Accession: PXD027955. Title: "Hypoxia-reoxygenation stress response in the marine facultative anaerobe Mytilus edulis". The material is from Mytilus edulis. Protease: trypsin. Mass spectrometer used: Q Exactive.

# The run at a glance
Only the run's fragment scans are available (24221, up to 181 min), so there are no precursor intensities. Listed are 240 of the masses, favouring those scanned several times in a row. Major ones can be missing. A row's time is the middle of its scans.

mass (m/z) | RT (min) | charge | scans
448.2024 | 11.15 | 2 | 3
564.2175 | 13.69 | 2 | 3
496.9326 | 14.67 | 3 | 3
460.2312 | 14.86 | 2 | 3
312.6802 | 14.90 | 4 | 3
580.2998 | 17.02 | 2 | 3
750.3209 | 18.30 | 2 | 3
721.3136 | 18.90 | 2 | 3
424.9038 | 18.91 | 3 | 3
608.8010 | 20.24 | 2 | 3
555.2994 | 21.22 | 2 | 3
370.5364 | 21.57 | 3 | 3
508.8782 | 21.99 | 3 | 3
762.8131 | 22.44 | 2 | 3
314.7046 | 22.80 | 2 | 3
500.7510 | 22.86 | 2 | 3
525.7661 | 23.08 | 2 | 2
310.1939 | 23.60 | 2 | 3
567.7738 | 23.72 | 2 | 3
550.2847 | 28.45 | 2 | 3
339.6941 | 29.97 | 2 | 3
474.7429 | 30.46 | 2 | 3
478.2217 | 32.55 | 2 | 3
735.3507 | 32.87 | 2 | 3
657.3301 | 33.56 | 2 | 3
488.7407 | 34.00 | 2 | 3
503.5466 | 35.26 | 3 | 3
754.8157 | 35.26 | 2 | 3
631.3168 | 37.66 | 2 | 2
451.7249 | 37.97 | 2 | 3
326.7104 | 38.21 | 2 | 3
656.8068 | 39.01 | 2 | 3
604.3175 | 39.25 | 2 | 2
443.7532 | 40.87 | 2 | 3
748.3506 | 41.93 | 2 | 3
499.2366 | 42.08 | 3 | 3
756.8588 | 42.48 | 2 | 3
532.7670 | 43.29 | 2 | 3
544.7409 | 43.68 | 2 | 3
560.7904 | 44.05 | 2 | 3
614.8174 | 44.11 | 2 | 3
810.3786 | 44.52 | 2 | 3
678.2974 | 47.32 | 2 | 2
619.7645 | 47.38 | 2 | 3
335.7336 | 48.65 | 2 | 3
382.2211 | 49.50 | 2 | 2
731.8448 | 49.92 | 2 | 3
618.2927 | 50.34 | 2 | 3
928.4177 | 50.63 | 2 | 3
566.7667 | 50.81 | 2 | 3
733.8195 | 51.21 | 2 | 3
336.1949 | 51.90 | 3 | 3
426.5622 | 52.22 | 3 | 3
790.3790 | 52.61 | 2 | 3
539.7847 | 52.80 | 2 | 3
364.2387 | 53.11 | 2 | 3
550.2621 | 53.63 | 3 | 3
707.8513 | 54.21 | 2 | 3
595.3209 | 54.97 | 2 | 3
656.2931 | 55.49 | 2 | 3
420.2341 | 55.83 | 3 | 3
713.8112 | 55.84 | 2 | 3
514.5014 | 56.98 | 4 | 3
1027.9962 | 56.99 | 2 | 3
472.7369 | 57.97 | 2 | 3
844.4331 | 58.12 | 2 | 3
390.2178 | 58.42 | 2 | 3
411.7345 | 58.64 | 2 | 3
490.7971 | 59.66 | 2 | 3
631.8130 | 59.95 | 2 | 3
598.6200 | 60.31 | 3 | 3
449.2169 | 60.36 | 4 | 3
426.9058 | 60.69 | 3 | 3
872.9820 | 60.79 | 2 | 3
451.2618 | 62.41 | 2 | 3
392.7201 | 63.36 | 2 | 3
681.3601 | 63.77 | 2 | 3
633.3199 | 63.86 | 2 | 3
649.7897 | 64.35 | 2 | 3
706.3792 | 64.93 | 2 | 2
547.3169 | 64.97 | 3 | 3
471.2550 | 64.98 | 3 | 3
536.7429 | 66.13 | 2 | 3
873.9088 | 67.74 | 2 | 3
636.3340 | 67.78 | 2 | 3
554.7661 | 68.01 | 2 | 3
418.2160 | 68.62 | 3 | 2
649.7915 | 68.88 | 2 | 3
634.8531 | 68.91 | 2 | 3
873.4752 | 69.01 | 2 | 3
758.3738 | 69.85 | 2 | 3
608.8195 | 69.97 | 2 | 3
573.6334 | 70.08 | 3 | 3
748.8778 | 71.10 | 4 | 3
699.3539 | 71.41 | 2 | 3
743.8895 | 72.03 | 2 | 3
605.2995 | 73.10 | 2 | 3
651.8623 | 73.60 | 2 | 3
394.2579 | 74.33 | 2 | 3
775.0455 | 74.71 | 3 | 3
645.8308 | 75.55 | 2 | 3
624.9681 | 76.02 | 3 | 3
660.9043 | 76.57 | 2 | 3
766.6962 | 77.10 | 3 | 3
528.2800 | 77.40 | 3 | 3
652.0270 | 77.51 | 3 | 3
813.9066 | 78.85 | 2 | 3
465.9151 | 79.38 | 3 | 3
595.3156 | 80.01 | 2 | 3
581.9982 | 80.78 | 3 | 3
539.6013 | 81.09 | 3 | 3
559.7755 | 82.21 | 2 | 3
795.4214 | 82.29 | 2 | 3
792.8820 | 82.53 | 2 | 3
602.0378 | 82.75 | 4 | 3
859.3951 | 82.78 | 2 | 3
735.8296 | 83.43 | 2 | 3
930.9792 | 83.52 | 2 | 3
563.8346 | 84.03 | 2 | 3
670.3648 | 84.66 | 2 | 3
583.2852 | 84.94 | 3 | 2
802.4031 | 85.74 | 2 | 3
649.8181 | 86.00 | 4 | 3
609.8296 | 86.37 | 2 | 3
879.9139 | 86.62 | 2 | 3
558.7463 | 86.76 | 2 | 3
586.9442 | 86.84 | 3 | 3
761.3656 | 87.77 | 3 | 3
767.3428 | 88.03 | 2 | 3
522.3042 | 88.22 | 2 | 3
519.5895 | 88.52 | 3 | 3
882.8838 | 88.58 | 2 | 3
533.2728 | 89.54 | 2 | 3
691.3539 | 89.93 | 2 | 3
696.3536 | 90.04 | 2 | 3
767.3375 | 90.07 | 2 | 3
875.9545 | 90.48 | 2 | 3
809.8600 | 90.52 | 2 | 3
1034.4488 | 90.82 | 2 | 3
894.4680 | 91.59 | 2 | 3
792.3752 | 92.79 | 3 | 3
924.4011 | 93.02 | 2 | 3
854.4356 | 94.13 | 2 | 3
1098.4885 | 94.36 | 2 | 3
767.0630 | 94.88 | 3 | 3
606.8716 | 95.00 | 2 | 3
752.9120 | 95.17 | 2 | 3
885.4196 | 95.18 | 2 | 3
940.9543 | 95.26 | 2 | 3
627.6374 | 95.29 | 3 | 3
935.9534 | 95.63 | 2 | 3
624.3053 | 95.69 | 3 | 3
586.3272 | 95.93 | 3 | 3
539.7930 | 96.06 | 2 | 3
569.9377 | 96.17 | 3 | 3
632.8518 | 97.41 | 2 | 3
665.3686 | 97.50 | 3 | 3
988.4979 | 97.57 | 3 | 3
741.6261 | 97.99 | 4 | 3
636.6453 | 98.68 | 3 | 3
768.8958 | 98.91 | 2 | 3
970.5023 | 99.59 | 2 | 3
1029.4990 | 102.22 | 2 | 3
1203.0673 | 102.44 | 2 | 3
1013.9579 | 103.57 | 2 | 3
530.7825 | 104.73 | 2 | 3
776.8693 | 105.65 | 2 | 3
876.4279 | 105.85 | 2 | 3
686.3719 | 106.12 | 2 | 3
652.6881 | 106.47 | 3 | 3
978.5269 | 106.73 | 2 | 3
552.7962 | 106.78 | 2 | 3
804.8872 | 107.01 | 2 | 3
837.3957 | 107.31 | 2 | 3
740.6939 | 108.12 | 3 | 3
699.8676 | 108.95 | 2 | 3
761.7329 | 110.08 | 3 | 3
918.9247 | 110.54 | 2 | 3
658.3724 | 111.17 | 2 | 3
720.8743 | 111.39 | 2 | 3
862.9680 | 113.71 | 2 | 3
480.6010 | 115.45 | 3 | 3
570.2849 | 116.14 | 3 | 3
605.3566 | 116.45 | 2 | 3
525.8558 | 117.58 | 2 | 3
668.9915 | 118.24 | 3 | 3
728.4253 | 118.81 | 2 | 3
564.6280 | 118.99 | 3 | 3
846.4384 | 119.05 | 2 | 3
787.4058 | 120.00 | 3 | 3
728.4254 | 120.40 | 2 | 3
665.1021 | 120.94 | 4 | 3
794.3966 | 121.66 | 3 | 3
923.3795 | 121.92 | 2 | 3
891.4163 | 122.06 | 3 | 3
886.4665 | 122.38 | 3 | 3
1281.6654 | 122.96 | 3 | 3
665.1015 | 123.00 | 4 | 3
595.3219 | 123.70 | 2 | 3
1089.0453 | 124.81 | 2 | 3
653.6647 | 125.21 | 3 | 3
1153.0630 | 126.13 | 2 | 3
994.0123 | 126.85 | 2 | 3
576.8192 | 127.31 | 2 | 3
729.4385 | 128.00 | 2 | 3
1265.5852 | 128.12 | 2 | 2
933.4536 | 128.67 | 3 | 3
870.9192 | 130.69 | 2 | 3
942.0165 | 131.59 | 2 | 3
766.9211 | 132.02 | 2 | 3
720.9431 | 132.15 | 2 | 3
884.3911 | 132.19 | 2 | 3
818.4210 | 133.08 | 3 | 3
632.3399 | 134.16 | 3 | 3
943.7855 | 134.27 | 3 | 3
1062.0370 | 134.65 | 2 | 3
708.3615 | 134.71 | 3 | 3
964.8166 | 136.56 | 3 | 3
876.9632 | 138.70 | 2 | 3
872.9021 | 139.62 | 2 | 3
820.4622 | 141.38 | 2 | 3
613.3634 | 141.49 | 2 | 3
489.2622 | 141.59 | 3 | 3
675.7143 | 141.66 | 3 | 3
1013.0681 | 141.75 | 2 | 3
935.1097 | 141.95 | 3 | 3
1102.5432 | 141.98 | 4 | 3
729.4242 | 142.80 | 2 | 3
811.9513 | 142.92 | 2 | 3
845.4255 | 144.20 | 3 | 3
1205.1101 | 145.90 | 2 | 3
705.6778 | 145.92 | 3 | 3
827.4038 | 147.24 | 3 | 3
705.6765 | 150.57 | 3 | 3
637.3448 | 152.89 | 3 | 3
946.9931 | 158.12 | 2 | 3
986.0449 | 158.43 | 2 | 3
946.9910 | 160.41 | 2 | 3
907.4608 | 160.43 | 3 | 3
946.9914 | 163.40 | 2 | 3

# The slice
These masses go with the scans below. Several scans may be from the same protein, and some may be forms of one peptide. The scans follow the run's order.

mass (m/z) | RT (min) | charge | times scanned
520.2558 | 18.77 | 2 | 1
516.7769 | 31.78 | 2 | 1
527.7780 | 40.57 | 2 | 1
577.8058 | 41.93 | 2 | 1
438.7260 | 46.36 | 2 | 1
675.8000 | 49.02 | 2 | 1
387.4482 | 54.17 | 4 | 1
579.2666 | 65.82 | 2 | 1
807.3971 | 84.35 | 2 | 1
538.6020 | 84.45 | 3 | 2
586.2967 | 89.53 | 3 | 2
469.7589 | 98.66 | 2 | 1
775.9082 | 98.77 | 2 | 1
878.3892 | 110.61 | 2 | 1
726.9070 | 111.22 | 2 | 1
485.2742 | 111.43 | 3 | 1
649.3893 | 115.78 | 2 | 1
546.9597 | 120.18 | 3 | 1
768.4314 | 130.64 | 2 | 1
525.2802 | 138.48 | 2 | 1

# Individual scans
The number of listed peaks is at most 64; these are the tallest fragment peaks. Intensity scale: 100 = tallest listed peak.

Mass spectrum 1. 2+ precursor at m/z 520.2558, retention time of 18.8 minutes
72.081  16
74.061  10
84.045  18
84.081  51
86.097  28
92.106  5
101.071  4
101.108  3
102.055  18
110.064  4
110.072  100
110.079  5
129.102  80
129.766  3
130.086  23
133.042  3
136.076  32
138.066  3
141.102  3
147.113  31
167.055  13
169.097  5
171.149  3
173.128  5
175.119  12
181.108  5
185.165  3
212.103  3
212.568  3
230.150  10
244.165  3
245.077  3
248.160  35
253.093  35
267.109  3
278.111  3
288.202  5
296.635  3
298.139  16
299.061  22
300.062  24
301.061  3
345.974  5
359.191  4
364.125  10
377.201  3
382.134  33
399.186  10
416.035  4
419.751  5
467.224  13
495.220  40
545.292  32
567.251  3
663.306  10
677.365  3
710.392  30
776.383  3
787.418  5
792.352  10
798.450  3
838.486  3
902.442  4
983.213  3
ID: HDEIPAETK (99%)
Protein: RING-type E3 ubiquitin transferase (MEDL_63597, A0A8S3VEH5)
Fragment assignments:
110.072	immonium H
129.102	y1-H2O
84.081	immonium K-NH3
495.220	b4
253.093	b2
248.160	y2
382.134	b3
545.292	y5
147.113	y1
86.097	immonium L/I
130.086	y1-NH3
102.055	immonium E
84.045	immonium E-H2O
298.139	int PAE
467.224	a4
663.306	b6
399.186	int PAET
364.125	b3-H2O
792.352	b7
74.061	immonium T
230.150	y2-H2O
169.097	int PA
787.418	y7
902.442	y8
359.191	y3-H2O
377.201	y3
245.077	int DE
141.102	int PA-CO
296.635	b5++
101.108	immonium K

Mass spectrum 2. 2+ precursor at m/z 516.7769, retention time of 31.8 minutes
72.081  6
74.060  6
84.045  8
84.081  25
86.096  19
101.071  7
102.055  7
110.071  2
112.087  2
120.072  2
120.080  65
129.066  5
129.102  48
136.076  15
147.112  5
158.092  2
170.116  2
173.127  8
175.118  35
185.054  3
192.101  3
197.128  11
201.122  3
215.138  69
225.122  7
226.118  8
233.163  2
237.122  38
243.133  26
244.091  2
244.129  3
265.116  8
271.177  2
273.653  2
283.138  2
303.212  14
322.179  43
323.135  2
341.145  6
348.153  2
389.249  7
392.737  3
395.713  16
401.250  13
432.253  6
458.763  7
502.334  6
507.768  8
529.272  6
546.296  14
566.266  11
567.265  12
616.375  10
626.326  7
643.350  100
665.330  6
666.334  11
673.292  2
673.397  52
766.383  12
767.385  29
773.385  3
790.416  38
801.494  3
ID: EIFPNEKR (99%)
Protein: proton-translocating NAD(P)(+) transhydrogenase (MEDL_67660, A0A8S3VMN0)
Fragment assignments:
643.350	y5
215.138	a2
120.080	immonium F
322.179	y5++
790.416	y6
175.118	y1
243.133	b2
84.081	immonium K-NH3
86.096	immonium L/I
395.713	y6++
546.296	y4
303.212	y2
507.768	p-H2O++
84.045	immonium E-H2O
626.326	y5-NH3
225.122	b2-H2O
102.055	a1
341.145	int PNE
432.253	y3
529.272	y4-NH3
773.385	y6-NH3
158.092	y1-NH3
273.653	y4++
244.091	int NE
323.135	int PNE-H2O
112.087	immonium R-NH3

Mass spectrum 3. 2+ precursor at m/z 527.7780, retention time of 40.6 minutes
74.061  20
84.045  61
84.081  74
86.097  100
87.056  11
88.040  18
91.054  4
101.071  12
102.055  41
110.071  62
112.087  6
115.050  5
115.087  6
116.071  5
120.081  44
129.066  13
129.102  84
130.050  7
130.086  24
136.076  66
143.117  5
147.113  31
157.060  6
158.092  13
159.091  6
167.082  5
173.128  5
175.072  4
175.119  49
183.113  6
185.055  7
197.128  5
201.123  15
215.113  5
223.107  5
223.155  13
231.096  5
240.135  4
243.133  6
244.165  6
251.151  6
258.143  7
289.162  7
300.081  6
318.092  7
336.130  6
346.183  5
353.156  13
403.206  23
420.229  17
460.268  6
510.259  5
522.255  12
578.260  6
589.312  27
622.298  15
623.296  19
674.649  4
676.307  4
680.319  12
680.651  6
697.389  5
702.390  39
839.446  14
ID: TNHIEWVR (90%)
Protein: Formin-like protein 1,Formin-like protein 2,Formin-like protein,Formin-like protein 3 (MEDL_46548, A0A8S3TRM0)
Fragment assignments:
86.097	immonium L/I
110.071	immonium H
84.045	immonium E-H2O
175.119	y1
102.055	immonium E
702.390	y5
589.312	y4
74.061	a1
420.229	y6++
839.446	y6
158.092	y1-NH3
353.156	b3
87.056	immonium N
112.087	immonium R-NH3
159.091	immonium W
336.130	b3-NH3
460.268	y3
578.260	b5-NH3

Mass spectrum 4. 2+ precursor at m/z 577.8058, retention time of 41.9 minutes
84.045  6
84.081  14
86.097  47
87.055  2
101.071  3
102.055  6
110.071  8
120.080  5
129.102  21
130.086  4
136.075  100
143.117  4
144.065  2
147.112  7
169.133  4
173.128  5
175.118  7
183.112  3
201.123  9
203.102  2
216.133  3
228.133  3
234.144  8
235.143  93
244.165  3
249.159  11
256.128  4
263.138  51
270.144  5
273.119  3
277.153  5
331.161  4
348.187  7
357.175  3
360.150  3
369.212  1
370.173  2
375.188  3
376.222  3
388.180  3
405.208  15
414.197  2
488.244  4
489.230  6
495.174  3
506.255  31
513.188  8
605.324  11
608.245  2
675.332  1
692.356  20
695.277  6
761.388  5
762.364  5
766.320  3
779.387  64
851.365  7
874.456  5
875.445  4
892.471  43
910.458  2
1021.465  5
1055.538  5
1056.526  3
ID: VYISSVTGNSK (99%)
Protein: SH3 domain-binding glutamic acid-rich protein (MEDL_37818, A0A8S3SSU4)
Fragment assignments:
136.075	immonium Y
235.143	a2
779.387	y8
263.138	b2
86.097	immonium L/I
892.471	y9
506.255	y5
129.102	y1-H2O
692.356	y7
405.208	y4
84.081	immonium K-NH3
605.324	y6
249.159	int YI-CO
201.123	int IS
234.144	y2
348.187	y3
147.112	y1
489.230	y5-NH3
874.456	y9-H2O
173.128	int IS-CO
1055.538	y10
277.153	int YI
762.364	y8-NH3
875.445	y9-NH3
130.086	y1-NH3
331.161	y3-NH3
488.244	y5-H2O
360.150	int TGNS
375.188	int SSVT
183.112	int IS-H2O
273.119	int TGN
216.133	y2-H2O
388.180	y4-NH3
376.222	b3
87.055	immonium N
675.332	y7-NH3

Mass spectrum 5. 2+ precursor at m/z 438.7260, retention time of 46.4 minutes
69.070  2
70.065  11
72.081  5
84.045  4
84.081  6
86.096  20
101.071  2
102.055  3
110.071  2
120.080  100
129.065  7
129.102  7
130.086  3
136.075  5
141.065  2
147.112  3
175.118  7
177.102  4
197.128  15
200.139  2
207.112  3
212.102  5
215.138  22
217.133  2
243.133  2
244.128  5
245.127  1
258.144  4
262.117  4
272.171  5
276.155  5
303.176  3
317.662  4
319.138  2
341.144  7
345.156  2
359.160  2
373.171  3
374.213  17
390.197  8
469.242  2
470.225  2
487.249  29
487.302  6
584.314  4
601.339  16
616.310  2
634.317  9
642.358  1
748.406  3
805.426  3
Relative to scan 2, the neutral mass is about 156.10 Da lighter. Recurring here: scan 2's b2. Moved by the same mass, divided by the ion's charge: scan 2's y2 to 147.112 (y1 here), y3 to 276.155 (y2 here), y5++ to 244.128 (y4++ here), y6 to 634.317 (y5 here), y6++ to 317.662 (y5++ here).
ID: EIFPNEK (98%)
Protein: proton-translocating NAD(P)(+) transhydrogenase (MEDL_67660, A0A8S3VMN0)
Fragment assignments:
120.080	immonium F
487.249	b4
215.138	a2
86.096	immonium L/I
70.065	immonium P
634.317	y5
390.197	b3
129.102	y1-H2O
341.144	int PNE
84.081	immonium K-NH3
212.102	int PN
244.128	y4++
276.155	y2
84.045	immonium E-H2O
317.662	y5++
258.144	y2-H2O
147.112	y1
102.055	a1
373.171	y3-NH3
130.086	y1-NH3
243.133	b2
470.225	y4-NH3
616.310	y5-H2O
469.242	b4-H2O
217.133	int FP-CO
245.127	int FP

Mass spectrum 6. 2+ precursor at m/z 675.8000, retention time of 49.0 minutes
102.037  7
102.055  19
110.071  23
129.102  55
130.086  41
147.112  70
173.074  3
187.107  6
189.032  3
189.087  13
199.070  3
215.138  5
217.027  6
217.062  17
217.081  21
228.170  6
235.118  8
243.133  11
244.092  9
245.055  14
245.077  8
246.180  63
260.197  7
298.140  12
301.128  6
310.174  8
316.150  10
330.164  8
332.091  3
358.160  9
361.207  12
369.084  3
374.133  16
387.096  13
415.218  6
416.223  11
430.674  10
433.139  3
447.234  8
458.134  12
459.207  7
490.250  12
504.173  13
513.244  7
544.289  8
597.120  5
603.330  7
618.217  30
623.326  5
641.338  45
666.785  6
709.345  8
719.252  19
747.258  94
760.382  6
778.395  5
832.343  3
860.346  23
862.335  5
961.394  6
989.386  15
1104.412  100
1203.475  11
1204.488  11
ID: unassigned

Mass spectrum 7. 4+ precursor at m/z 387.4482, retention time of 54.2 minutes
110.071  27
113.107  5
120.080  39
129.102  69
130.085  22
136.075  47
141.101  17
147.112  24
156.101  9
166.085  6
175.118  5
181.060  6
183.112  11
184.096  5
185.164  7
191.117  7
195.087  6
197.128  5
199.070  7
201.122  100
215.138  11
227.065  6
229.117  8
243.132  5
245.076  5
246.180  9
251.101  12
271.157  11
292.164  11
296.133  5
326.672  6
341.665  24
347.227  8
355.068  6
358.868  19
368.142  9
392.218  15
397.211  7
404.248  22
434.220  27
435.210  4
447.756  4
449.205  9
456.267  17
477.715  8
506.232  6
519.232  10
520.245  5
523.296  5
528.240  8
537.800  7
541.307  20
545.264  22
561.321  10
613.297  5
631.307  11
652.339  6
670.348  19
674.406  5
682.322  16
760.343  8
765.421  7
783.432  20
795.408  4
ID: DLEDYKIEHGTVK (75%)
Fragment assignments:
201.122	a2
129.102	y1-H2O
136.075	immonium Y
110.071	immonium H
147.112	y1
404.248	y4
130.085	y1-NH3
783.432	y7
541.307	y5
358.868	y9+++
670.348	y6
456.267	y8++
392.218	y7++
215.138	int LE-CO
292.164	int YK
271.157	y5++
246.180	y2
229.117	b2
347.227	y3
397.211	y10+++
537.800	y9++
765.421	y7-H2O
227.065	int ED-H2O
326.672	y6-H2O++
652.339	y6-H2O
195.087	int HG
523.296	y5-H2O
243.132	int LE
245.076	int ED
296.133	int HGT
447.756	y8-NH3++

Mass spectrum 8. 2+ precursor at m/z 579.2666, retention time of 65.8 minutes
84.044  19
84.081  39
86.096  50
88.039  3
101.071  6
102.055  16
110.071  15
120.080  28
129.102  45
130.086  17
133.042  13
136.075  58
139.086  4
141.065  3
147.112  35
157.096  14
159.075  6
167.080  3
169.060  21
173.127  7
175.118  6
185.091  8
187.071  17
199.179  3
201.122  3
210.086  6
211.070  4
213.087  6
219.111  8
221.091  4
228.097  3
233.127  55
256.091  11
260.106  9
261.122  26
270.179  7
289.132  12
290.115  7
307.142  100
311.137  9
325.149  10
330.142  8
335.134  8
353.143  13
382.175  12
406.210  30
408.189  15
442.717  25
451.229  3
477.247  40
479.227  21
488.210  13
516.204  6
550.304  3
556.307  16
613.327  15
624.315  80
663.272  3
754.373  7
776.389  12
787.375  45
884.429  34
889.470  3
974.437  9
ID: EGSPYFAVC[Carbamidomethyl]K (99%)
Protein: Chitin-binding type-2 domain-containing protein (MEDL_1454, A0A8S3PRA8)
Fragment assignments:
307.142	y2
624.315	y5
136.075	immonium Y
233.127	int PY-CO
787.375	y6
129.102	y1-H2O
477.247	y4
84.081	immonium K-NH3
147.112	y1
884.429	y7
406.210	y3
120.080	immonium F
261.122	int PY
442.717	y7++
479.227	int PYFA
169.060	b2-H2O
84.044	immonium E-H2O
130.086	y1-NH3
187.071	b2
102.055	a1
408.189	int PYF
157.096	int SP-CO
353.143	b4-H2O
133.042	immonium C(cam)
289.132	y2-H2O
382.175	int YFA
256.091	b3-H2O
311.137	int YF
260.106	int VC[Carbamidomethyl]
185.091	int SP
219.111	int FA
290.115	y2-NH3
159.075	a2
516.204	b5-H2O
167.080	int SP-H2O
663.272	b6-H2O

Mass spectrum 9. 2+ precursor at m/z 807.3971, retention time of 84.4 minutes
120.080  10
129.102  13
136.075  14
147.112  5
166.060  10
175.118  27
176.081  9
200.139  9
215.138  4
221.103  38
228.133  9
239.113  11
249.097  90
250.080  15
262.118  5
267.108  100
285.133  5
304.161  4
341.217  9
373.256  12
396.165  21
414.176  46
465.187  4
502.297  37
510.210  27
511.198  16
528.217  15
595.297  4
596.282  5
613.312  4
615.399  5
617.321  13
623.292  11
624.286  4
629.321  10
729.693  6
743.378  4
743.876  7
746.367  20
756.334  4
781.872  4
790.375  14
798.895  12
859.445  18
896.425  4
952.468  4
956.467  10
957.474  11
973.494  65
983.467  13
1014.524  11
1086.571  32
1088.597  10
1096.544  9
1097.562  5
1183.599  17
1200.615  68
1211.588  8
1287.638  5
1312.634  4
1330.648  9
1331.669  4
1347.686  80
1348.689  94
ID: EHFNINLEDEVVR (99%)
Protein: proton-translocating NAD(P)(+) transhydrogenase (MEDL_67660, A0A8S3VMN0)
Fragment assignments:
267.108	b2
1348.689	y11 iso1
249.097	b2-H2O
1347.686	y11
1200.615	y10
973.494	y8
414.176	b3
502.297	y4
1086.571	y9
175.118	y1
510.210	b4-H2O
396.165	b3-H2O
746.367	y6
859.445	y7
1183.599	y10-NH3
511.198	b4-NH3
528.217	b4
617.321	y5
373.256	y3
798.895	p-NH3++
623.292	b5-H2O
957.474	y8-NH3 iso1
239.113	a2
956.467	y8-NH3
120.080	immonium F
341.217	int INL
1330.648	y11-NH3
228.133	int NI
200.139	int NI-CO
262.118	int FN
285.133	int HF

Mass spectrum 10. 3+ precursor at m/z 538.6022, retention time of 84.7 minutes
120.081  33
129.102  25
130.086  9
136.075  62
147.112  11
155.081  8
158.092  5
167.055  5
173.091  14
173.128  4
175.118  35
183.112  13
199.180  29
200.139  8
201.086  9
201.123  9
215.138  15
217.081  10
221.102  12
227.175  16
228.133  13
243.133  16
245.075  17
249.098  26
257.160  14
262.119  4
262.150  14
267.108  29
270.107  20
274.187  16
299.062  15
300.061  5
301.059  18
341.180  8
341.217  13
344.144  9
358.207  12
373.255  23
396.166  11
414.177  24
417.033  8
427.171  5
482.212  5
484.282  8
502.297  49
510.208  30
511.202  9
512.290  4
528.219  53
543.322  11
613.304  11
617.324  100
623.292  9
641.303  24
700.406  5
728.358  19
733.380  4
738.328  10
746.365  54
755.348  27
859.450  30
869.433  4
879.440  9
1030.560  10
Same neutral mass as scan 9, at another charge and at about the same time. The peaks in common include that scan's b3, b4, y1, y3, y4, y5, y6 and y7.
ID: EHFNINLEDEVVR (99%)
Protein: proton-translocating NAD(P)(+) transhydrogenase (MEDL_67660, A0A8S3VMN0)
Fragment assignments:
617.324	y5
746.365	y6
528.219	b4
502.297	y4
175.118	y1
120.081	immonium F
510.208	b4-H2O
859.450	y7
267.108	b2
755.348	b6
249.098	b2-H2O
641.303	b5
414.177	b3
373.255	y3
728.358	y6-H2O
245.075	int ED
274.187	y2
243.133	int LE
215.138	int LE-CO
257.160	y2-NH3
228.133	int NI
341.217	int INL
613.304	a5
396.166	b3-H2O
217.081	int ED-CO
623.292	b5-H2O
344.144	int DEV
200.139	int NI-CO
484.282	y4-H2O
158.092	y1-NH3
262.119	int FN

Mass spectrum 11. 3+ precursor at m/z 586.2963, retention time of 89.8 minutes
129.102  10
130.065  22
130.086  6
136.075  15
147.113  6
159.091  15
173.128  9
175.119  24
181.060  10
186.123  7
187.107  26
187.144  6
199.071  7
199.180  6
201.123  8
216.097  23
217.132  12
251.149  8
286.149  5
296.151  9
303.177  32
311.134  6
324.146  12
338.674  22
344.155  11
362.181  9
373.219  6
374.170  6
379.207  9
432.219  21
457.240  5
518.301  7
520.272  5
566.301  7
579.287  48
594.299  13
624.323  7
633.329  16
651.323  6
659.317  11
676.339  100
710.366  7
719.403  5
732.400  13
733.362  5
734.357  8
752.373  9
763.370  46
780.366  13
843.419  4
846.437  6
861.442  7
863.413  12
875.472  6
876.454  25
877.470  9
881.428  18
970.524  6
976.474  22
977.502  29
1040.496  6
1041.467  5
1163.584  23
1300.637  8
ID: unassigned

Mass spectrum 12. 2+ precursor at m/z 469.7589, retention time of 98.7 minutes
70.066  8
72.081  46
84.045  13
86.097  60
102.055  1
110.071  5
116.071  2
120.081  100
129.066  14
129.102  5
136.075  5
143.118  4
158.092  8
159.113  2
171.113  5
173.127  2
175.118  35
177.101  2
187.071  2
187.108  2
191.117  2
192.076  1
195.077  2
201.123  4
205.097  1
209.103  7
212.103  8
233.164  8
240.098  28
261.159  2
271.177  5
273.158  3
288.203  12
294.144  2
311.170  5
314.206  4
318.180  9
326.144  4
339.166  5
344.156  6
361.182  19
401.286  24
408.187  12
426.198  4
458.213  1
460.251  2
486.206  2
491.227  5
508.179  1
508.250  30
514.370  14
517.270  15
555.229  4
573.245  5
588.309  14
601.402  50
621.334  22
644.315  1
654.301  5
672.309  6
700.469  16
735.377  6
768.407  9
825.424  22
ID: LGFLFGER (99%)
Protein: CYP46A1 (MEDL_4947, A0A8S3Q5S0)
Fragment assignments:
120.081	immonium F
86.097	immonium L/I
175.118	y1
508.250	y4
825.424	y7
621.334	y5
361.182	y3
84.045	immonium E-H2O
768.407	y6
318.180	b3
233.164	int FL-CO
158.092	y1-NH3
344.156	y3-NH3
171.113	b2
311.170	y5++
491.227	y4-NH3
143.118	a2
261.159	int FL
177.101	int GF-CO
187.071	int GE
205.097	int GF
102.055	immonium E

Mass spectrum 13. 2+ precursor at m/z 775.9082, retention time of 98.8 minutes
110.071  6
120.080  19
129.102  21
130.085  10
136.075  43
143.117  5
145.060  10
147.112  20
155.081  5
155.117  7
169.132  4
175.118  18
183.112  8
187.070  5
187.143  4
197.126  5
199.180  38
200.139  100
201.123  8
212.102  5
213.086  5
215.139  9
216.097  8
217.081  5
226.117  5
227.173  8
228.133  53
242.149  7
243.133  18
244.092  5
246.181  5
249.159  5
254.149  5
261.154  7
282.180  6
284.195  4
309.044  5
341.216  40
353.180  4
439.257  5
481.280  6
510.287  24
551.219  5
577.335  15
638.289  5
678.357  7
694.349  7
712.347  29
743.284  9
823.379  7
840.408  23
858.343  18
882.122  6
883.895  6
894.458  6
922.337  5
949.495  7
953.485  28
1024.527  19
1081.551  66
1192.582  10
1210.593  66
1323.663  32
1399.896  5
ID: NLLEGALQSDYTVK (99%)
Protein: IPT/TIG domain-containing protein (MEDL_17853, A0A8S3R2G3)
Fragment assignments:
200.139	a2
1081.551	y10
1210.593	y11
228.133	b2
136.075	immonium Y
341.216	b3
199.180	int LL-CO
1323.663	y12
712.347	y6
953.485	y8
510.287	y4
840.408	y7
129.102	y1-H2O
147.112	y1
1024.527	y9
243.133	int LE
1192.582	y11-H2O
130.085	y1-NH3
215.139	int LE-CO
183.112	int TV-H2O
216.097	int QS
201.123	int TV
227.173	int LL
823.379	y7-NH3
242.149	int LQ
246.181	y2
187.070	int EG

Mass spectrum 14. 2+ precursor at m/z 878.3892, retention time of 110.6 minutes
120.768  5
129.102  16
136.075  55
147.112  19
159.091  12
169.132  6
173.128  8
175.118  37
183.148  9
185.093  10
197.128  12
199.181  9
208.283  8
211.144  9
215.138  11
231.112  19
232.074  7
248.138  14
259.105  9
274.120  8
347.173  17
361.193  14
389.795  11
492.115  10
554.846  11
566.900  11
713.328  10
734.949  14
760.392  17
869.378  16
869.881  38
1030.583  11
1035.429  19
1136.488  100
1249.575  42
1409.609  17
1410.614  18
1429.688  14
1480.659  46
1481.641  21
ID: QFAC[Carbamidomethyl]ITC[Carbamidomethyl]DNVWWR (99%)
Protein: Repressor of yield of DENV protein homolog (MEDL_12062, A0A8S3QQI5)
Fragment assignments:
1136.488	y8
1480.659	y11
1249.575	y9
869.881	p-NH3++
175.118	y1
1035.429	y7
1410.614	y10 iso1
1409.609	y10
347.173	b3
760.392	y5
869.378	p-H2O++
248.138	a2
361.193	y2
159.091	immonium W
197.128	int IT-H2O
215.138	int IT
259.105	b2-NH3
274.120	int C[Carbamidomethyl]I
232.074	int AC[Carbamidomethyl]

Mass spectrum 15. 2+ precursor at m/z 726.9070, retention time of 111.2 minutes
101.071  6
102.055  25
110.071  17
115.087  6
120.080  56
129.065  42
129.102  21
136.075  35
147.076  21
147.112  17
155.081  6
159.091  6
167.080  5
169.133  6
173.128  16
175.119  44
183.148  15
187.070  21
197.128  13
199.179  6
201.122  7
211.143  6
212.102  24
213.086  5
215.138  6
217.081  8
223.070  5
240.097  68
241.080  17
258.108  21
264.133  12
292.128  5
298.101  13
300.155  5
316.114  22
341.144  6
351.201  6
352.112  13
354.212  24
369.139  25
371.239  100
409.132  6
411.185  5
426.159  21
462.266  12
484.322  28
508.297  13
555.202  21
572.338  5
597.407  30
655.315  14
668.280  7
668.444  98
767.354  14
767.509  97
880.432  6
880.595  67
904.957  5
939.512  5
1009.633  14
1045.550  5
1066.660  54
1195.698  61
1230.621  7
ID: EQEGELVALIPVR (99%)
Protein: Transmembrane protein 106B (MEDL_59331, A0A8S3UN98)
Fragment assignments:
371.239	y3
668.444	y6
767.509	y7
240.097	b2-H2O
880.595	y8
1195.698	y11
1066.660	y10
175.119	y1
597.407	y5
484.322	y4
369.139	b3-H2O
102.055	a1
354.212	y3-NH3
316.114	int EGE
555.202	b5-H2O
258.108	b2
426.159	b4-H2O
187.070	int EG
241.080	b2-NH3
183.148	int IP-CO
767.354	b7-H2O
1009.633	y9
298.101	int EGE-H2O
197.128	int PV
668.280	b6-H2O
211.143	int IP
101.071	immonium Q
169.133	int PV-CO
300.155	int GEL

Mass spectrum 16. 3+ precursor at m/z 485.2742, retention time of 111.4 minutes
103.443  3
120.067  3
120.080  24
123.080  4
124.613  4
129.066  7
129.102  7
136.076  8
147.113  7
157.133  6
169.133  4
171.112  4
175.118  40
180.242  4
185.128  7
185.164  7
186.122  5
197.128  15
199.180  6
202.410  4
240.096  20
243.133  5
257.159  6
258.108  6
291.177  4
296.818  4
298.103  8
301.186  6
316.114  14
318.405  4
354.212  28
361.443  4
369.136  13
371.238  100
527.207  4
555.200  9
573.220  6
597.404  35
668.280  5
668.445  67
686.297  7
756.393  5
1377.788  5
ID: EQEGELVALIPVR as its M+1 isotope (99%)
Protein: Transmembrane protein 106B (MEDL_59331, A0A8S3UN98)
Fragment assignments:
371.238	y3
668.445	y6
175.118	y1
597.404	y5
354.212	y3-NH3
240.096	b2-H2O
197.128	int PV
316.114	int EGE
369.136	b3-H2O
555.200	b5-H2O
298.103	int EGE-H2O
686.297	b6
185.128	int AL
257.159	y2-NH3
258.108	b2
157.133	int AL-CO
573.220	b5
186.122	y3++
243.133	int EL
668.280	b6-H2O
171.112	int VA
169.133	int PV-CO

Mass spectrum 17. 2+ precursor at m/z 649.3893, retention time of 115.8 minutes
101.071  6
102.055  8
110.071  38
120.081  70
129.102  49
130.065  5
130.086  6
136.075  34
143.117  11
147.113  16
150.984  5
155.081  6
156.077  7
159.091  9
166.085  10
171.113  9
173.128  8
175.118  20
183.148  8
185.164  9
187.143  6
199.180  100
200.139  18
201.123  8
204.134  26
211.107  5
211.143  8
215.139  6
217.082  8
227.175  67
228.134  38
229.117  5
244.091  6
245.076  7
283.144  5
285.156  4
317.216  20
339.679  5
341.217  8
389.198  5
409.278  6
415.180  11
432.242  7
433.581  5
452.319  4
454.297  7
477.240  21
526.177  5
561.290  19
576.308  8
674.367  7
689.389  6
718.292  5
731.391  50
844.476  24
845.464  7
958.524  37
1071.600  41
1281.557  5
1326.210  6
ID: IILNLGLEDIGK (99%)
Protein: FBXO36 (MEDL_23455, A0A8S3RSS7)
Fragment assignments:
199.180	a2
227.175	b2
731.391	y7
129.102	y1-H2O
1071.600	y10
228.134	int LN
958.524	y9
204.134	y2
844.476	y8
317.216	y3
561.290	y5
200.139	int LN-CO
147.113	y1
415.180	int GLED
143.117	int LG-CO
171.113	int LG
102.055	immonium E
341.217	int ILN
201.123	int DI-CO
217.082	int ED-CO
454.297	b4
432.242	y4
674.367	y6
245.076	int ED
130.086	y1-NH3
229.117	int DI
285.156	int NLG

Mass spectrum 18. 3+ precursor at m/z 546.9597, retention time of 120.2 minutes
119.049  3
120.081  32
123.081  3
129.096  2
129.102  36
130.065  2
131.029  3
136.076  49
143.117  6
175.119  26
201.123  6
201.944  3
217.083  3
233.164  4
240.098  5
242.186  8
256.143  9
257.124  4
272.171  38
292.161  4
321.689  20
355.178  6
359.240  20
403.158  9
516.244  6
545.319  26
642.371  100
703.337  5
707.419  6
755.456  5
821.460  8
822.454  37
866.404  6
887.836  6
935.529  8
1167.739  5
ID: QQYLSTYLPWAIR (99%)
Protein: Ubiquinone biosynthesis protein COQ4 homolog, mitochondrial (MEDL_19381, A0A8S3R9T7)
Fragment assignments:
642.371	y5
136.076	immonium Y
175.119	y1
545.319	y4
321.689	y5++
359.240	y3
403.158	b3-NH3
355.178	int PWA
516.244	b4-NH3
201.123	int LS
866.404	b7-H2O
703.337	b6-H2O
755.456	y6
240.098	b2-NH3
257.124	b2

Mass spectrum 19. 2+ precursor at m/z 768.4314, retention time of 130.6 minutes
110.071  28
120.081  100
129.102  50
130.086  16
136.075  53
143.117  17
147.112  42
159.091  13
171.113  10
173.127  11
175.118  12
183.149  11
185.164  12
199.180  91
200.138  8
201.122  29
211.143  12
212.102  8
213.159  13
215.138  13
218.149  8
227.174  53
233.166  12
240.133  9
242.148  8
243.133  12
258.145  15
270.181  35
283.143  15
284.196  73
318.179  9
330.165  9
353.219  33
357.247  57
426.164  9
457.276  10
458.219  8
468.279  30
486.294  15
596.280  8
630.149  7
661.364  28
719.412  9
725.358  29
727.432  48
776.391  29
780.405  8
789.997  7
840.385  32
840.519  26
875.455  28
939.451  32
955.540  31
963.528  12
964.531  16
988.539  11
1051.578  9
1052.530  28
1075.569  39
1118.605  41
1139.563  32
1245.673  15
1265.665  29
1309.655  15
ID: unknown

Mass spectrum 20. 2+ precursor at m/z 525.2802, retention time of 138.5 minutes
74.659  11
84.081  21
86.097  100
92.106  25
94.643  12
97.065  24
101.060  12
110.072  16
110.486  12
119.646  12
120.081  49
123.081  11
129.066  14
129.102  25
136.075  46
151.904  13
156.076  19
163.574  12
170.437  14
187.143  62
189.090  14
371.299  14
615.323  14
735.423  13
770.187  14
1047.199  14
ID: unassigned

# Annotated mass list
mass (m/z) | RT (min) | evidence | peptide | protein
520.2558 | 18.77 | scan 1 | HDEIPAETK | RING-type E3 ubiquitin transferase (A0A8S3VEH5)
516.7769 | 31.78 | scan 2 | EIFPNEKR | proton-translocating NAD(P)(+) transhydrogenase (A0A8S3VMN0)
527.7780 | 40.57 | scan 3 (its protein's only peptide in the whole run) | TNHIEWVR | Formin-like protein 1,Formin-like protein 2,Formin-like protein,Formin-like protein 3 (A0A8S3TRM0) (rests on one peptide)
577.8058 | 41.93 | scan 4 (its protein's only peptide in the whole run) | VYISSVTGNSK | SH3 domain-binding glutamic acid-rich protein (A0A8S3SSU4) (rests on one peptide)
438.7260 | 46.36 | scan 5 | EIFPNEK | proton-translocating NAD(P)(+) transhydrogenase (A0A8S3VMN0)
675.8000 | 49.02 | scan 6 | no label | -
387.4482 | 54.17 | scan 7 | DLEDYKIEHGTVK (uncertain) | -
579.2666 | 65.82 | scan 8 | EGSPYFAVC[Carbamidomethyl]K | Chitin-binding type-2 domain-containing protein (A0A8S3PRA8)
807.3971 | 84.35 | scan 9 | EHFNINLEDEVVR | proton-translocating NAD(P)(+) transhydrogenase (A0A8S3VMN0)
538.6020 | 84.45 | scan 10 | EHFNINLEDEVVR | proton-translocating NAD(P)(+) transhydrogenase (A0A8S3VMN0)
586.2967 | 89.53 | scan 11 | no label | -
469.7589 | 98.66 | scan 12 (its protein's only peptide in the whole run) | LGFLFGER | CYP46A1 (A0A8S3Q5S0) (rests on one peptide)
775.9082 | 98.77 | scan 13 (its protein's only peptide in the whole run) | NLLEGALQSDYTVK | IPT/TIG domain-containing protein (A0A8S3R2G3) (rests on one peptide)
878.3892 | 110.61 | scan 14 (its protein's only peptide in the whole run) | QFAC[Carbamidomethyl]ITC[Carbamidomethyl]DNVWWR | Repressor of yield of DENV protein homolog (A0A8S3QQI5) (rests on one peptide)
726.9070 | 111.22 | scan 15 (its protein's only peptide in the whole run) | EQEGELVALIPVR | Transmembrane protein 106B (A0A8S3UN98) (rests on one peptide)
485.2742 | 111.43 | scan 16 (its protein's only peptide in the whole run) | EQEGELVALIPVR as its M+1 isotope | Transmembrane protein 106B (A0A8S3UN98) (rests on one peptide)
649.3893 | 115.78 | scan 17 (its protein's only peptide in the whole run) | IILNLGLEDIGK | FBXO36 (A0A8S3RSS7) (rests on one peptide)
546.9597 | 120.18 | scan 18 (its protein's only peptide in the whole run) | QQYLSTYLPWAIR | Ubiquinone biosynthesis protein COQ4 homolog, mitochondrial (A0A8S3R9T7) (rests on one peptide)
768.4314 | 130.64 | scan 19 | no label | -
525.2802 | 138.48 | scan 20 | no label | -

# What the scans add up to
- Scans 2, 5, 9 and 10: 3 peptides of proton-translocating NAD(P)(+) transhydrogenase (MEDL_67660, A0A8S3VMN0). These scans cover residues 59-66 and 395-407 of its 665 residues.